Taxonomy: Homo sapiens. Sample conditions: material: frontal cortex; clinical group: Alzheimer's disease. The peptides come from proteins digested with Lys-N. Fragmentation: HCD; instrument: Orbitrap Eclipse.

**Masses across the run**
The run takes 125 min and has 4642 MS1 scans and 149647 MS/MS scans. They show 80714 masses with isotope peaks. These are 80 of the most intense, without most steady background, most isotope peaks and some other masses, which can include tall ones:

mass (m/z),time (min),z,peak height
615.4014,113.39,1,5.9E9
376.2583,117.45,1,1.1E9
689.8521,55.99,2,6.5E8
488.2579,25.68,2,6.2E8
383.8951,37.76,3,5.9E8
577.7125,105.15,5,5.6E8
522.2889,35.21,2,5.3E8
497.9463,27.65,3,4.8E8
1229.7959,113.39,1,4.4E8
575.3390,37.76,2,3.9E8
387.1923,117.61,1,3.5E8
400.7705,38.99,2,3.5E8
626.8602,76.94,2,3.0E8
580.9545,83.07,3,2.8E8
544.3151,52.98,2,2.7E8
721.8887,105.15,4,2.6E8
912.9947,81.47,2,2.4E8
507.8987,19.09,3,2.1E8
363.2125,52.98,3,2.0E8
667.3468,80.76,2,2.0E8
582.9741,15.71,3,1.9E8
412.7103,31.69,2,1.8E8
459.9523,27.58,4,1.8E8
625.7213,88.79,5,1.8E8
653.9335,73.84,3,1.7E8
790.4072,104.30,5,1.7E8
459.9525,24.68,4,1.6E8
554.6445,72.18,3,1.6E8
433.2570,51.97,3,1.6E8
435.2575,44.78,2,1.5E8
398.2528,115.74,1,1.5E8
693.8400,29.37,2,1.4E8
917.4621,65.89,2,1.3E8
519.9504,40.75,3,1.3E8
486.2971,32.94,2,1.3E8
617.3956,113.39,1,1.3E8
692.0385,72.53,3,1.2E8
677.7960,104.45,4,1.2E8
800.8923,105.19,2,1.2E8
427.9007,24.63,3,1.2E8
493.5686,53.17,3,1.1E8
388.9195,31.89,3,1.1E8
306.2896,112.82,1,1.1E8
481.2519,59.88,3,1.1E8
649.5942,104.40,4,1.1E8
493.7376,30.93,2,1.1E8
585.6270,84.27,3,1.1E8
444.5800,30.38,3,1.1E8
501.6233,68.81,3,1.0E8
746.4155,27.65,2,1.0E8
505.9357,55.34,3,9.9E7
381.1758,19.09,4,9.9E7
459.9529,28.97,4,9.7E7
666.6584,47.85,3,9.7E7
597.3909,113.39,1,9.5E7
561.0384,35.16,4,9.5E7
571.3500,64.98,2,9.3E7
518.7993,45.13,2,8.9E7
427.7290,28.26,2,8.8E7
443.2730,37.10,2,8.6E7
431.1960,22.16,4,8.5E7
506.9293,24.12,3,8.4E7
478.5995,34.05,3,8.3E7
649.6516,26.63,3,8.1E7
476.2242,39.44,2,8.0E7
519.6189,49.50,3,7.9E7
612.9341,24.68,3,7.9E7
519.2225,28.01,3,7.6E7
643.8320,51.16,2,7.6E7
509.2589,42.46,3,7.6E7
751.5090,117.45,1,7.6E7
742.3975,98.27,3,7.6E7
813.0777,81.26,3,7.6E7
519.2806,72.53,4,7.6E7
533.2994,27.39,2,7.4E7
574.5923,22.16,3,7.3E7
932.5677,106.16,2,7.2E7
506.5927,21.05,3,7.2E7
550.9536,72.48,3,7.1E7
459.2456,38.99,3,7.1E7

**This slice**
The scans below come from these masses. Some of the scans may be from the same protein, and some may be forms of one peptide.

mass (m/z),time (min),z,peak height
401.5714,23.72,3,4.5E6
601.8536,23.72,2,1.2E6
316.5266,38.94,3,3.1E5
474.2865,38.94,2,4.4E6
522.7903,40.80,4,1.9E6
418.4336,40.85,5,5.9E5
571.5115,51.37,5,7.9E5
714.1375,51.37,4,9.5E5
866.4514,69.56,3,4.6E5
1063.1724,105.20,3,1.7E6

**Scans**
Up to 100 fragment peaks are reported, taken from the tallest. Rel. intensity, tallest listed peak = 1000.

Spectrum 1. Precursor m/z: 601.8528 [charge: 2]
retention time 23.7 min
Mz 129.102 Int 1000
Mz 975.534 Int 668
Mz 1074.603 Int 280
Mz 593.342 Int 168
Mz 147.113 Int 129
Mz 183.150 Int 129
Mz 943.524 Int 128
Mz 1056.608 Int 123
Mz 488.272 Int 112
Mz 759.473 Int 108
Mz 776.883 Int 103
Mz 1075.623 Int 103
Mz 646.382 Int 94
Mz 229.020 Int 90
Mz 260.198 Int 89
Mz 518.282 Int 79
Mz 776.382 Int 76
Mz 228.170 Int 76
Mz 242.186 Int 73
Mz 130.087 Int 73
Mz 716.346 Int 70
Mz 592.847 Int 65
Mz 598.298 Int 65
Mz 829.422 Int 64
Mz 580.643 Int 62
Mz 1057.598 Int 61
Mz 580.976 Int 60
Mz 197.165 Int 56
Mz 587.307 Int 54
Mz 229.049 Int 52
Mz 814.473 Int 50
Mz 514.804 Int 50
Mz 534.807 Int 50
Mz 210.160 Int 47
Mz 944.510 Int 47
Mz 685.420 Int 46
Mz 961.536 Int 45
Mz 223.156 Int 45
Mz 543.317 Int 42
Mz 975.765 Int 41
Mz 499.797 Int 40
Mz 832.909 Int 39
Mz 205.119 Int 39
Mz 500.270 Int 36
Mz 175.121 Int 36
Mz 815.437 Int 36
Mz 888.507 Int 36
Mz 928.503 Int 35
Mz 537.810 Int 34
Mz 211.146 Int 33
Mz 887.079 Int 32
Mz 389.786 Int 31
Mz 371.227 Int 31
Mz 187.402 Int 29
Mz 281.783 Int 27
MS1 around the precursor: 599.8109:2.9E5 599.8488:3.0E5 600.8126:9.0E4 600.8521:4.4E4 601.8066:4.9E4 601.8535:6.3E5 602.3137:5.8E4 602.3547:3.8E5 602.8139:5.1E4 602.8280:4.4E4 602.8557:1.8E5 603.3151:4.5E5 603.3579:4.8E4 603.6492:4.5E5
Top hit: KVSELKEELK (very high, 99%)
Assignments: y1 = 147.113 | y2 = 260.198 | y4 = 518.282 | y5 = 646.382 | y6 = 759.473 | y7 = 888.507 | y8 = 975.534 | y8(2+) = 488.272 | y9 = 1074.603 | y9(2+) = 537.810 | b2 = 228.170 | b6 = 685.420 | b7 = 814.473 | b8 = 943.524 | b9 = 1056.608 | y1-H2O = 129.102 | y1-NH3 = 130.087 | y2-H2O = 242.186 | y3-H2O = 371.227 | y4-H2O = 500.270 | y9-NH3 = 1057.598 | b2-H2O = 210.160 | b2-NH3 = 211.146 | prec-H2O(2+) = 592.847 | prec-NH3(2+) = 593.342

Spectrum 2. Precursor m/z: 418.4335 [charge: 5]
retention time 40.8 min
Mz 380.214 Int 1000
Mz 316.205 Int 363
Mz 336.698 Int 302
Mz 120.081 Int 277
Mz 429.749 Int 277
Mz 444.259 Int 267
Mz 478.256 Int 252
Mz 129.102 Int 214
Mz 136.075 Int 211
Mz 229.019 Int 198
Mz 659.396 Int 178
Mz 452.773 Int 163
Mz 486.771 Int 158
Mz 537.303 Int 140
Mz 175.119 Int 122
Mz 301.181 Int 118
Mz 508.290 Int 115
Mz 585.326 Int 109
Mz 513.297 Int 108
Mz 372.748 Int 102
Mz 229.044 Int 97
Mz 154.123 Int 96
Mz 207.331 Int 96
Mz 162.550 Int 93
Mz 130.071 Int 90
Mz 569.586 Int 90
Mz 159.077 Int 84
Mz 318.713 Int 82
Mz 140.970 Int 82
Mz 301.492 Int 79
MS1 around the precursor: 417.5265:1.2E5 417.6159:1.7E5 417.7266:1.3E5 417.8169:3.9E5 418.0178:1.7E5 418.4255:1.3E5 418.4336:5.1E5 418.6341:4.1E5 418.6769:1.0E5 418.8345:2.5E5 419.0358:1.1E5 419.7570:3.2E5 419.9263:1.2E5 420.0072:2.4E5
Top hit: KRNFILDQTNVSAAAQRR (very high, 99%)
Assignments: y1 = 175.119 | y5(2+) = 301.181 | y6(2+) = 336.698 | y7(2+) = 380.214 | y8(2+) = 429.749 | y9(2+) = 486.771 | b5 = 659.396 | b7(2+) = 444.259 | b8(2+) = 508.290 | y9-NH3(2+) = 478.256 | int(SA) = 159.077 | F immonium = 120.081

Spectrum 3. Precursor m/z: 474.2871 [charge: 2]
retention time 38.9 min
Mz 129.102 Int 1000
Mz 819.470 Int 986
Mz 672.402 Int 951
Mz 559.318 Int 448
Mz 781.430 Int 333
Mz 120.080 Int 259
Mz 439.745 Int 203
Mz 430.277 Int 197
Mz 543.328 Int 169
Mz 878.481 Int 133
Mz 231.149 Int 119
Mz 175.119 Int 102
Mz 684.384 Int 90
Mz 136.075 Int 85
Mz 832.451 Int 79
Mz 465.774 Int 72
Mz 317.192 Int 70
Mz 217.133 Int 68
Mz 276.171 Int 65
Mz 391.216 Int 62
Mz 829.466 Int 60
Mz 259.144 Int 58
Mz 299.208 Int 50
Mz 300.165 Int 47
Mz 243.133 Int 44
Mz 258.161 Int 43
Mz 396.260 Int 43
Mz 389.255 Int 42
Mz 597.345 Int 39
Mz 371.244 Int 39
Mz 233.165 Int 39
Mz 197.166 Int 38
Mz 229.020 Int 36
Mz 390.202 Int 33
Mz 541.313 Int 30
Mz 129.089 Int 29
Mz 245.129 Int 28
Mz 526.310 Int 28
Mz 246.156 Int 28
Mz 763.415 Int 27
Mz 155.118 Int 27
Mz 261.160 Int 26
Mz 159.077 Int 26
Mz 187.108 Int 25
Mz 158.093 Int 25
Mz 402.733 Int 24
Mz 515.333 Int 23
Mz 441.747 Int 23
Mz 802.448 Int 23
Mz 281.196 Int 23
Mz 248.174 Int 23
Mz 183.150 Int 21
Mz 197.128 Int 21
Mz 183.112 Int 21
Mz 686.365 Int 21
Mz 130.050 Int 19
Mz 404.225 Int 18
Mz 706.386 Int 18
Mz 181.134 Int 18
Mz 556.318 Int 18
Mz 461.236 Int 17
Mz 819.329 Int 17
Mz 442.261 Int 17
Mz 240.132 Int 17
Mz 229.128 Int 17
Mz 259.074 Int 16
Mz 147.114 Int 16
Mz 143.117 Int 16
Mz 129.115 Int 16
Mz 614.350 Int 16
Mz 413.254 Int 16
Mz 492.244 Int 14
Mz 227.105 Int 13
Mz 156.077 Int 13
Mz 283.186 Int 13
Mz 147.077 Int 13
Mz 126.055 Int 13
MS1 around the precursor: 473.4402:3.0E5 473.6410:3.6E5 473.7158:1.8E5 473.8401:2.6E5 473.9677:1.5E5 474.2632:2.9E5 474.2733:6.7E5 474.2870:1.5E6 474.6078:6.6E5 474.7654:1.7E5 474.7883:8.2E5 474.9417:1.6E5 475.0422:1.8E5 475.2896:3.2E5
Top hit: KFIEIAAR (very high, 99%)
Assignments: y1 = 175.119 | y2 = 246.156 | y3 = 317.192 | y4 = 430.277 | y5 = 559.318 | y6 = 672.402 | y7 = 819.470 | b2 = 276.171 | b3 = 389.255 | y1-NH3 = 158.093 | y2-NH3 = 229.128 | y3-NH3 = 300.165 | y4-NH3 = 413.254 | y5-H2O = 541.313 | y7-NH3 = 802.448 | b2-H2O = 258.161 | b2-NH3 = 259.144 | b3-H2O = 371.244 | b5-NH3 = 614.350 | a2 = 248.174 | prec-NH3(2+) = 465.774 | int(FI-CO) = 233.165 | int(IE) = 243.133 | int(FI) = 261.160 | int(FIE) = 390.202 | F immonium = 120.080 | R immonium = 129.115
Another precursor seems to contribute: KAVPFPPSHRLTA (3+, m/z 474.27): b3 = 299.208 | b4 = 396.260 | b5 = 543.328 | y5 = 597.345 | y7 = 781.430 | y8 = 878.481

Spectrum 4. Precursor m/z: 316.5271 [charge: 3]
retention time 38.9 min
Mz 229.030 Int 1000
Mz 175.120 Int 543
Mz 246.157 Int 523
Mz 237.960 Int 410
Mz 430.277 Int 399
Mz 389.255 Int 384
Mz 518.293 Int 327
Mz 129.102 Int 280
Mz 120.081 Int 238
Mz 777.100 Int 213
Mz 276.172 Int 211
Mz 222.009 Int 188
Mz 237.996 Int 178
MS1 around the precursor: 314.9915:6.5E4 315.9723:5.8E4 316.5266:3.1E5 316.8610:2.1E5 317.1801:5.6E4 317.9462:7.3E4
The same neutral mass as scan 3, at another charge and at about the same time. Shared peaks include that scan's b2, b3, y1, y2 and y4.
Top hit: KFIEIAAR (very high, 99%)
Assignments: y1 = 175.120 | y2 = 246.157 | y4 = 430.277 | b2 = 276.172 | b3 = 389.255 | b4 = 518.293 | F immonium = 120.081

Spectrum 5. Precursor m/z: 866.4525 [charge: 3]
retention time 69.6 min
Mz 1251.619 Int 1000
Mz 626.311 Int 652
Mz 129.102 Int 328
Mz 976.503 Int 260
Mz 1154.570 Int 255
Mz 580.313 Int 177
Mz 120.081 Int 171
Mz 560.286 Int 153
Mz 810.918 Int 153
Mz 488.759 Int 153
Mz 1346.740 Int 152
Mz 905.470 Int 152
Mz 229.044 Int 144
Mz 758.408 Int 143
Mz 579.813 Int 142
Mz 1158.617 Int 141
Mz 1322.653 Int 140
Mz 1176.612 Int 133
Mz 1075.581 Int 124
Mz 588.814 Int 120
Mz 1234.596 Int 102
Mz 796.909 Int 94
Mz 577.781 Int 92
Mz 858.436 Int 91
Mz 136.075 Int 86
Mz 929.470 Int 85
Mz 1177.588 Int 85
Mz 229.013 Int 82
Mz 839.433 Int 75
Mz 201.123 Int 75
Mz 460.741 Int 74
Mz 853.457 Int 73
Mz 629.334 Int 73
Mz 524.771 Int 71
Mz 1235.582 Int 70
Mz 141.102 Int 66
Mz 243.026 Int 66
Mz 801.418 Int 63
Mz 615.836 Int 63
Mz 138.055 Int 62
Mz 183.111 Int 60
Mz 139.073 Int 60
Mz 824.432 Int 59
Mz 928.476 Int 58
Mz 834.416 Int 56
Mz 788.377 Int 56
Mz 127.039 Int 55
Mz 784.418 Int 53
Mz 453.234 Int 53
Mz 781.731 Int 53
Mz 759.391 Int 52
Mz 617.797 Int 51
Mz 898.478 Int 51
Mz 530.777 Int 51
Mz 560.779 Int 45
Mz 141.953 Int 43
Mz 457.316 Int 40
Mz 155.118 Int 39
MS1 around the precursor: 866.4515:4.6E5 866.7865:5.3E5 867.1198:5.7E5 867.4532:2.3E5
Top hit: KSSGPTSLFAVTVAPPGARQGQQQAGG (high, 90%)
Assignments: y9 = 929.470 | y12 = 1154.570 | y12(2+) = 577.781 | y13 = 1251.619 | y13(2+) = 626.311 | y14 = 1322.653 | b8 = 758.408 | b9 = 905.470 | b9(2+) = 453.234 | b10 = 976.503 | b10(2+) = 488.759 | b11 = 1075.581 | b12 = 1176.612 | b12(2+) = 588.814 | b14 = 1346.740 | y13-NH3 = 1234.596 | y13-NH3(2+) = 617.797 | b12-H2O = 1158.617 | b12-H2O(2+) = 579.813 | b12-NH3(2+) = 580.313 | b13-H2O(2+) = 629.334 | int(SL-H2O) = 183.111 | int(SL) = 201.123 | F immonium = 120.081

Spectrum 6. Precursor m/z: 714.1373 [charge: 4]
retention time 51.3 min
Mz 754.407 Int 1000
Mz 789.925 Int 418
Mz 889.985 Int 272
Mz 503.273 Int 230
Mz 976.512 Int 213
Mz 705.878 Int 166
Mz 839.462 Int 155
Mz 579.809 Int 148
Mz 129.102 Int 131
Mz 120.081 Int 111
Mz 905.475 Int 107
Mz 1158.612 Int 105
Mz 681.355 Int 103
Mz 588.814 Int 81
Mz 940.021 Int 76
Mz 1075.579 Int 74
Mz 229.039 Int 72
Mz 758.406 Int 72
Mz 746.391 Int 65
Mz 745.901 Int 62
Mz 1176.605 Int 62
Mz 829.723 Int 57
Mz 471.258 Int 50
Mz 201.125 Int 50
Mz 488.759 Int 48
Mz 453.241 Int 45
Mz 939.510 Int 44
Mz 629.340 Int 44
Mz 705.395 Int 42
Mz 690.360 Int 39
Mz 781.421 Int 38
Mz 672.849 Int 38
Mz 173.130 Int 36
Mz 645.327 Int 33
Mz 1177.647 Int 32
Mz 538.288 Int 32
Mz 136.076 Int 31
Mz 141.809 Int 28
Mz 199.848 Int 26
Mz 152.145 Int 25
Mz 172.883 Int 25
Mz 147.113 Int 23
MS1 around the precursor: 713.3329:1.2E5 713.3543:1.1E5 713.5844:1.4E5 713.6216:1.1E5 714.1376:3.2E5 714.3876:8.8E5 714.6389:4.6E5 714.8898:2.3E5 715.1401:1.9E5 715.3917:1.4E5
Against scan 5, the neutral mass is about 256.18 Da heavier. The peaks in common include that scan's b8, b9, b9(2+), b10, b10(2+), b11 and b12(2+). Moved by the same mass, divided by the ion's charge: scan 5's y12(2+) to 705.878 (y14(2+) here), y13(2+) to 754.407 (y15(2+) here).
Top hit: KSSGPTSLFAVTVAPPGARQGQQQAGGKK (high, 90%)
Assignments: y1 = 147.113 | y14(2+) = 705.878 | y15(2+) = 754.407 | y15(3+) = 503.273 | y16(2+) = 789.925 | y17(2+) = 839.462 | y18(2+) = 889.985 | y19(2+) = 939.510 | b7 = 645.327 | b8 = 758.406 | b9 = 905.475 | b9(2+) = 453.241 | b10 = 976.512 | b10(2+) = 488.759 | b11 = 1075.579 | b11(2+) = 538.288 | b12(2+) = 588.814 | y1-H2O = 129.102 | y15-NH3(2+) = 745.901 | y16-NH3(2+) = 781.421 | b12-H2O = 1158.612 | b12-H2O(2+) = 579.809 | b13-H2O(2+) = 629.340 | int(SL-CO) = 173.130 | int(SL) = 201.125 | F immonium = 120.081

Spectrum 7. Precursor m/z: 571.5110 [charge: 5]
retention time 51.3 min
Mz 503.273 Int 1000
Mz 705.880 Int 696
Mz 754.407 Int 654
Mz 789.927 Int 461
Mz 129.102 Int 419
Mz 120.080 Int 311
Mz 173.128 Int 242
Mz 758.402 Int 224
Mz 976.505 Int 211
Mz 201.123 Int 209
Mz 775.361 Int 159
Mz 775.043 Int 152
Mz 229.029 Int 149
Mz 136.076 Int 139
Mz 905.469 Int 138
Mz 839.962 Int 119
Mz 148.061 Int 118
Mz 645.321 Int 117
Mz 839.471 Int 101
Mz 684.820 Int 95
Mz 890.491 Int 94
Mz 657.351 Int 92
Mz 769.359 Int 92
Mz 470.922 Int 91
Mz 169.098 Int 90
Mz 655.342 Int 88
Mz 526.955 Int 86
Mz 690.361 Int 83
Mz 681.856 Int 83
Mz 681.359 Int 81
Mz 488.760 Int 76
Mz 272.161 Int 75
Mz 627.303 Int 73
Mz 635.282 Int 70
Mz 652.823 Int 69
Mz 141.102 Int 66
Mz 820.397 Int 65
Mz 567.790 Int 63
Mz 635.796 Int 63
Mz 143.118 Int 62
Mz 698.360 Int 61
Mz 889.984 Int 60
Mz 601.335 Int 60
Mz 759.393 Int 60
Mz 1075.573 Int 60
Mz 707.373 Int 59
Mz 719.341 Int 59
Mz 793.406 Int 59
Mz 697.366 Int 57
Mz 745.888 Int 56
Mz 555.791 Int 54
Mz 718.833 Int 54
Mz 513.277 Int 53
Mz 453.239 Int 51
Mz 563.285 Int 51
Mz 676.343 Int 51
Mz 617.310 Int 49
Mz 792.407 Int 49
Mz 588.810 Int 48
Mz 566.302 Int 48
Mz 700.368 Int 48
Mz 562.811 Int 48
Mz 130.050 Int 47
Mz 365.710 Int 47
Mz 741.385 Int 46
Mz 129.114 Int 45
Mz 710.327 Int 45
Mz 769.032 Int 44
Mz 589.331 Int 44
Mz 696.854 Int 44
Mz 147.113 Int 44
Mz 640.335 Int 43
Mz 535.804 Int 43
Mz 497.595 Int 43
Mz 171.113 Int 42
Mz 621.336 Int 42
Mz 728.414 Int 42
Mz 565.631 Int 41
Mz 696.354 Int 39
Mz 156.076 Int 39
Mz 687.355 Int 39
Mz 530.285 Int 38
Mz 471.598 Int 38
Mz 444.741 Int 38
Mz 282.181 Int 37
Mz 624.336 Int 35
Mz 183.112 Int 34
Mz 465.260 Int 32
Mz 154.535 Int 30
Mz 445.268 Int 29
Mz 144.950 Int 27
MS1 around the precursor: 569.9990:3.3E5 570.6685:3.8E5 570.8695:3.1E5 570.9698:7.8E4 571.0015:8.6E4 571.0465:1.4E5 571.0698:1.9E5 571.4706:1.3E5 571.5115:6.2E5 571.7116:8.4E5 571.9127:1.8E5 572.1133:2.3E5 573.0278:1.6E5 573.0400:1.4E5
The same neutral mass as scan 6, at another charge and at about the same time. The peaks in common include scan 6's b12(2+), y1, y14(2+), y15(2+), y15(3+), y16(2+), y17(2+) and y18(2+).
Top hit: KSSGPTSLFAVTVAPPGARQGQQQAGGKK (high, 90%)
Assignments: y1 = 147.113 | y13(2+) = 657.351 | y14(2+) = 705.880 | y14(3+) = 470.922 | y15(2+) = 754.407 | y15(3+) = 503.273 | y16(2+) = 789.927 | y16(3+) = 526.955 | y17(2+) = 839.471 | y18(2+) = 889.984 | b7 = 645.321 | b8 = 758.402 | b9 = 905.469 | b9(2+) = 453.239 | b10 = 976.505 | b10(2+) = 488.760 | b11 = 1075.573 | b12(2+) = 588.810 | y1-H2O = 129.102 | y14-NH3(2+) = 697.366 | y15-NH3(2+) = 745.888 | b7-H2O = 627.303 | b8-NH3 = 741.385 | int(AP-CO) = 141.102 | int(AV-CO) = 143.118 | int(AP) = 169.098 | int(AV) = 171.113 | int(SL-CO) = 173.128 | int(SL-H2O) = 183.112 | int(SL) = 201.123 | int(AVT) = 272.161 | F immonium = 120.080 | R immonium = 129.114 | y18(2+) isotope = 890.491

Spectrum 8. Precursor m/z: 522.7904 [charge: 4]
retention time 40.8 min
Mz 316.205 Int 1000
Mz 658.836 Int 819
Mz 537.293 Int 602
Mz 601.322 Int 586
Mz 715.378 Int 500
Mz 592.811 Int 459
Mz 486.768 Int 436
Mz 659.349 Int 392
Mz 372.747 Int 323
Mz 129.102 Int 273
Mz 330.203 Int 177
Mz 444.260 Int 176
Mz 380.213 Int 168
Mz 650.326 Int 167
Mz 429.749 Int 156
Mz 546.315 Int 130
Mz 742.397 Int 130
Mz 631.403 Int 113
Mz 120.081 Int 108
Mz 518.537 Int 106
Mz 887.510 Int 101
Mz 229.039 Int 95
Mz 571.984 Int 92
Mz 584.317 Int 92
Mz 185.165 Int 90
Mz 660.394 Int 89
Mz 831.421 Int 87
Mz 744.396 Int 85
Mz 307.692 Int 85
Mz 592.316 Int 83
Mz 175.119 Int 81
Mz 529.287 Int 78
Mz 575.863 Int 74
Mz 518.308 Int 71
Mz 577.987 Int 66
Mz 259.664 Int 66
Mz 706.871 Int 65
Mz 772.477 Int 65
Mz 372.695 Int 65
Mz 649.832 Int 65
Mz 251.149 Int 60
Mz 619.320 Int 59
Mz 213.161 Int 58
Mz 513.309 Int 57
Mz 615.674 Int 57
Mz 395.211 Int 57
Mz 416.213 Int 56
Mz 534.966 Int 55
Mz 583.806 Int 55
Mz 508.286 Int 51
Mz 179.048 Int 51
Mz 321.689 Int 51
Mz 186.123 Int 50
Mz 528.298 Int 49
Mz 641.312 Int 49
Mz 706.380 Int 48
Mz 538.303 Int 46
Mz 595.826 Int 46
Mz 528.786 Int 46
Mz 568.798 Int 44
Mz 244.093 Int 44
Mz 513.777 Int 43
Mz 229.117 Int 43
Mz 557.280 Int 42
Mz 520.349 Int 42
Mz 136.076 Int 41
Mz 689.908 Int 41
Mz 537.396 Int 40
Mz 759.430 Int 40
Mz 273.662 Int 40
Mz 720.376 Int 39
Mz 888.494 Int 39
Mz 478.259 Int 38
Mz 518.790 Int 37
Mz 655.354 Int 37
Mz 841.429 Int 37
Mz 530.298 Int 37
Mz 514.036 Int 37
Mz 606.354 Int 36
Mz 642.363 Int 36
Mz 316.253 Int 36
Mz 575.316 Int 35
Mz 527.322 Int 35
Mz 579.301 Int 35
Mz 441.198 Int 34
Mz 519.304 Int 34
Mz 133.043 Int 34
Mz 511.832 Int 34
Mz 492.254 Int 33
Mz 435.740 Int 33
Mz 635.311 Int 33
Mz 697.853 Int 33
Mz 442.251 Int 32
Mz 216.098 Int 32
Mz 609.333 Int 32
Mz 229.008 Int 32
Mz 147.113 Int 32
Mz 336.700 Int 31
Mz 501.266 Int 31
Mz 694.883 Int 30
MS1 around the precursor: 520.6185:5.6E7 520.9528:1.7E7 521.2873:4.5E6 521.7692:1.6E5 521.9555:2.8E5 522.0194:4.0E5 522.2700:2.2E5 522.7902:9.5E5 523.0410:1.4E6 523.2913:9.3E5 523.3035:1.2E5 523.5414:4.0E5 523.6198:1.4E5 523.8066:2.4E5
Same neutral mass as scan 2, in a different charge state and at about the same time. The peaks in common include that scan's b7(2+), b8(2+), y1, y6(2+), y7(2+), y8(2+) and y9(2+).
Top hit: KRNFILDQTNVSAAAQRR (very high, 99%)
Assignments: y1 = 175.119 | y6(2+) = 336.700 | y7 = 759.430 | y7(2+) = 380.213 | y8(2+) = 429.749 | y9(2+) = 486.768 | y10(2+) = 537.293 | y11(2+) = 601.322 | y12(2+) = 658.836 | y13(2+) = 715.378 | b4 = 546.315 | b4(2+) = 273.662 | b5(2+) = 330.203 | b6 = 772.477 | b7 = 887.510 | b7(2+) = 444.260 | b8(2+) = 508.286 | b13(2+) = 744.396 | y3-NH3 = 442.251 | y5-NH3 = 584.317 | y6-NH3 = 655.354 | y7-NH3 = 742.397 | y9-NH3(2+) = 478.259 | y10-NH3(2+) = 528.786 | y11-H2O(2+) = 592.316 | y11-NH3(2+) = 592.811 | y12-H2O(2+) = 649.832 | y12-NH3(2+) = 650.326 | y13-H2O(2+) = 706.380 | y13-NH3(2+) = 706.871 | b4-H2O = 528.298 | b4-NH3 = 529.287 | b5-NH3 = 642.363 | b5-NH3(2+) = 321.689 | b7-NH3(2+) = 435.740 | prec-NH3(4+) = 518.537 | int(TN) = 216.098 | int(LD) = 229.117 | int(DQ) = 244.093 | F immonium = 120.081 | prec-NH3(4+) isotope = 518.790

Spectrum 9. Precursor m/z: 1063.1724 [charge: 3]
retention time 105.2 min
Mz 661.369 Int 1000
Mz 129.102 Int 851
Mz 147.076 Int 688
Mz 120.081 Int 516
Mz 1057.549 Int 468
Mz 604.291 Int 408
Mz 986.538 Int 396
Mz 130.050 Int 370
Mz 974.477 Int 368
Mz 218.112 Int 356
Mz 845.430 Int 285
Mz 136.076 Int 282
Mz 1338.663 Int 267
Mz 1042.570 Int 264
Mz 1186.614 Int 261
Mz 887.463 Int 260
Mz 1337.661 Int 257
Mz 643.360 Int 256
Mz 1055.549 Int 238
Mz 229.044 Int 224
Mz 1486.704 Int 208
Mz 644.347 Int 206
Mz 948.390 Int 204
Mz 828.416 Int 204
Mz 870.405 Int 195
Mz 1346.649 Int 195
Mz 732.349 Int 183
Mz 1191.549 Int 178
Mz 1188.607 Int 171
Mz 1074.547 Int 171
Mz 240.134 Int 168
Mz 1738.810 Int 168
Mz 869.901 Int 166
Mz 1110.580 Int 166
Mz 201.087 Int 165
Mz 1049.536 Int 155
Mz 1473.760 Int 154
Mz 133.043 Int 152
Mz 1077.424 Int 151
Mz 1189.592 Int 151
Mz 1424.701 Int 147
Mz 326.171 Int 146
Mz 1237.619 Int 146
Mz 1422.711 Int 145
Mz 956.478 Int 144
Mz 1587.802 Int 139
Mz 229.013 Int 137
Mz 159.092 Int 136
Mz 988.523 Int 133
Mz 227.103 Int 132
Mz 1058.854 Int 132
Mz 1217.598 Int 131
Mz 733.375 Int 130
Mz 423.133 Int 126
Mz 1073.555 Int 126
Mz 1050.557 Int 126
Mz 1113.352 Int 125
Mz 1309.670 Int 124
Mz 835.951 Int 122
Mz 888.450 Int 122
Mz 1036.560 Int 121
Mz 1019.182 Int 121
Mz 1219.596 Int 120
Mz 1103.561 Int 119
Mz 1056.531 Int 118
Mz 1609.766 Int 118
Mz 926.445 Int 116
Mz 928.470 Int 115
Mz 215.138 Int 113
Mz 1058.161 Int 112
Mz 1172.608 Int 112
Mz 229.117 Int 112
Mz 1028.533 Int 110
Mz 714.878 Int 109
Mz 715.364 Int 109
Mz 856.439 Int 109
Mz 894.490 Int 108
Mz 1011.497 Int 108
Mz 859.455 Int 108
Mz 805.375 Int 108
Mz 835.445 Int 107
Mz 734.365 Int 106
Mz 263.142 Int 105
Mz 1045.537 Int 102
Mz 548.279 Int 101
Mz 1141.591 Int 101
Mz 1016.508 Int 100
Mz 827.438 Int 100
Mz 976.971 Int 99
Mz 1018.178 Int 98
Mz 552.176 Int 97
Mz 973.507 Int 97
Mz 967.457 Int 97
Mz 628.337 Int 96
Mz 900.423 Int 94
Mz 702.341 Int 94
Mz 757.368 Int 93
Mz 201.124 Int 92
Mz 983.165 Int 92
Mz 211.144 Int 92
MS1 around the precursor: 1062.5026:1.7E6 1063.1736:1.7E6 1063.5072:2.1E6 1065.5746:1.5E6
Top hit: KGNFTLPEVAEC[+57.0215]FDEITYVELQKEEAQ (very high, 99%)
Assignments: y1 = 147.076 | y2 = 218.112 | y5 = 604.291 | y6 = 732.349 | y7 = 845.430 | y8 = 974.477 | y9 = 1073.555 | y11 = 1337.661 | b5 = 548.279 | b6 = 661.369 | b8 = 887.463 | b9 = 986.538 | b10 = 1057.549 | b11 = 1186.614 | b12 = 1346.649 | y1-NH3 = 130.050 | y2-NH3 = 201.087 | y7-H2O = 827.438 | y7-NH3 = 828.416 | y8-H2O = 956.478 | y9-H2O = 1055.549 | y9-NH3 = 1056.531 | y10-NH3 = 1219.596 | b6-H2O = 643.360 | b6-NH3 = 644.347 | b17-H2O(2+) = 967.457 | int(EV-CO) = 201.124 | int(LP) = 211.144 | int(TL) = 215.138 | int(PE) = 227.103 | int(EV) = 229.117 | int(PEV) = 326.171 | int(C[+57.0215]FD) = 423.133 | int(EC[+57.0215]FD) = 552.176 | F immonium = 120.081 | C(cam) immonium = 133.043 | Y immonium = 136.076 | y11 isotope = 1338.663

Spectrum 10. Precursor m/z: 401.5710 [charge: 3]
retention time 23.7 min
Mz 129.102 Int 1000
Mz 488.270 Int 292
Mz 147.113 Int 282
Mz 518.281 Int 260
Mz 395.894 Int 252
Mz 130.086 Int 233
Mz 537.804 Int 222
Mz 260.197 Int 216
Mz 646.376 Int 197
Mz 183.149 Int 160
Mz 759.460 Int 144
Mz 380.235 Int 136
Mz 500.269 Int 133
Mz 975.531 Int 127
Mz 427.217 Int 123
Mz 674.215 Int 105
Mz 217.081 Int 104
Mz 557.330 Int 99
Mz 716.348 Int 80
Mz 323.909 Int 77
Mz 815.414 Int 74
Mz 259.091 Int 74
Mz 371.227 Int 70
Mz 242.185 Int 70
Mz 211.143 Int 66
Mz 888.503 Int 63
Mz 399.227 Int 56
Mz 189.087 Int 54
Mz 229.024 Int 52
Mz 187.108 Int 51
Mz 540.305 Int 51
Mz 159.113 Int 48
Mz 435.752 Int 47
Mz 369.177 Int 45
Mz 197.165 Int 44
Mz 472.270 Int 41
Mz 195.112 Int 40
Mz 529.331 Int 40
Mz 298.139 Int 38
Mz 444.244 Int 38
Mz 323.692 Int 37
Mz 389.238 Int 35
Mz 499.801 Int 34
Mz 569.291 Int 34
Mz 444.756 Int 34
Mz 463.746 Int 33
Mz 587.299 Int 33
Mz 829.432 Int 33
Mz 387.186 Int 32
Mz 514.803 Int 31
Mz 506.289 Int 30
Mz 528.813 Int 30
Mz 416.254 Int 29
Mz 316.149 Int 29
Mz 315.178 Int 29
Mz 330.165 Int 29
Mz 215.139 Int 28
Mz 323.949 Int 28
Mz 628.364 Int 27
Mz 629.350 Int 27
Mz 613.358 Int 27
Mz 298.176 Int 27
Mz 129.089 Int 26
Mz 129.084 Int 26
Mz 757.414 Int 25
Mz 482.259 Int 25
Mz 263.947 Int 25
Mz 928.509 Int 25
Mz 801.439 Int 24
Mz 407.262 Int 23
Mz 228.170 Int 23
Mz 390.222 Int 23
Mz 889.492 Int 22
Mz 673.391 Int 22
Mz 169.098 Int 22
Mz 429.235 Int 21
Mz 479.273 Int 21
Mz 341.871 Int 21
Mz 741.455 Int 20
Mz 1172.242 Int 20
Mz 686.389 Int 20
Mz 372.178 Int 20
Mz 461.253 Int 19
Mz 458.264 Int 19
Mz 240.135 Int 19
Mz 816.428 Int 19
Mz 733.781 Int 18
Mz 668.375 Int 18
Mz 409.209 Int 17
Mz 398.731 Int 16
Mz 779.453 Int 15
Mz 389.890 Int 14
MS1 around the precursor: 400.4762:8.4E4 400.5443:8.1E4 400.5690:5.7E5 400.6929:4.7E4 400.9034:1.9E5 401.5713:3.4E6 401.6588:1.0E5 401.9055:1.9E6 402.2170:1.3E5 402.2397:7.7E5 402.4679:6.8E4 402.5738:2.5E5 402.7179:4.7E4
Same neutral mass as scan 1, at another charge and at about the same time. The peaks in common include that scan's y2, y4, y5, y6, y7, y8, y8(2+) and y9(2+).
Top hit: KVSELKEELK (very high, 99%)
Assignments: y1 = 147.113 | y2 = 260.197 | y3 = 389.238 | y4 = 518.281 | y5 = 646.376 | y5(2+) = 323.692 | y6 = 759.460 | y6(2+) = 380.235 | y7 = 888.503 | y7(2+) = 444.756 | y8 = 975.531 | y8(2+) = 488.270 | y9(2+) = 537.804 | b2 = 228.170 | b4 = 444.244 | b5 = 557.330 | y1-H2O = 129.102 | y1-NH3 = 130.086 | y2-H2O = 242.185 | y3-H2O = 371.227 | y4-H2O = 500.269 | y5-H2O = 628.364 | y5-NH3 = 629.350 | y5-NH3(2+) = 315.178 | y6-H2O = 741.455 | y7-H2O(2+) = 435.752 | b2-NH3 = 211.143 | b3-NH3 = 298.176 | b4-NH3 = 427.217 | b5-NH3 = 540.305 | b7-H2O(2+) = 398.731 | b7-NH3(2+) = 399.227 | b8-NH3(2+) = 463.746 | a5 = 529.331 | prec-NH3(3+) = 395.894 | int(VS-CO) = 159.113 | int(VS-H2O) = 169.098 | int(VS) = 187.108 | int(SE-CO) = 189.087 | int(SE) = 217.081 | int(EE) = 259.091 | int(VSE-H2O) = 298.139 | int(VSE) = 316.149 | int(SEL) = 330.165 | int(KEE-H2O) = 369.177 | int(EEL) = 372.178 | int(KEE) = 387.186 | int(VSEL) = 429.235

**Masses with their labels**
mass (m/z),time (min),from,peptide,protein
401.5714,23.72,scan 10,KVSELKEELK,HNRNPU
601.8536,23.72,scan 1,KVSELKEELK,HNRNPU
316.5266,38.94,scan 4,KFIEIAAR,HNRNPU
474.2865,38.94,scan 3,KFIEIAAR,HNRNPU
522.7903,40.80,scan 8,KRNFILDQTNVSAAAQRR,HNRNPU
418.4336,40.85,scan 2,KRNFILDQTNVSAAAQRR,HNRNPU
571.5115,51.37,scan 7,KSSGPTSLFAVTVAPPGARQGQQQAGGKK,HNRNPU
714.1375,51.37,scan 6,KSSGPTSLFAVTVAPPGARQGQQQAGGKK,HNRNPU
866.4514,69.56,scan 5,KSSGPTSLFAVTVAPPGARQGQQQAGG,HNRNPU
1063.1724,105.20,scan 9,KGNFTLPEVAEC[+57.0215]FDEITYVELQKEEAQ,HNRNPU

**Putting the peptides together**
- Scans 1, 2, 3, 4, 5, 6, 7, 8, 9 and 10: 6 peptides of Heterogeneous nuclear ribonucleoprotein U (HNRNPU, Q00839). These scans cover residues 12-21, 186-214, 565-572, 574-591 and 637-663 of its 825 residues.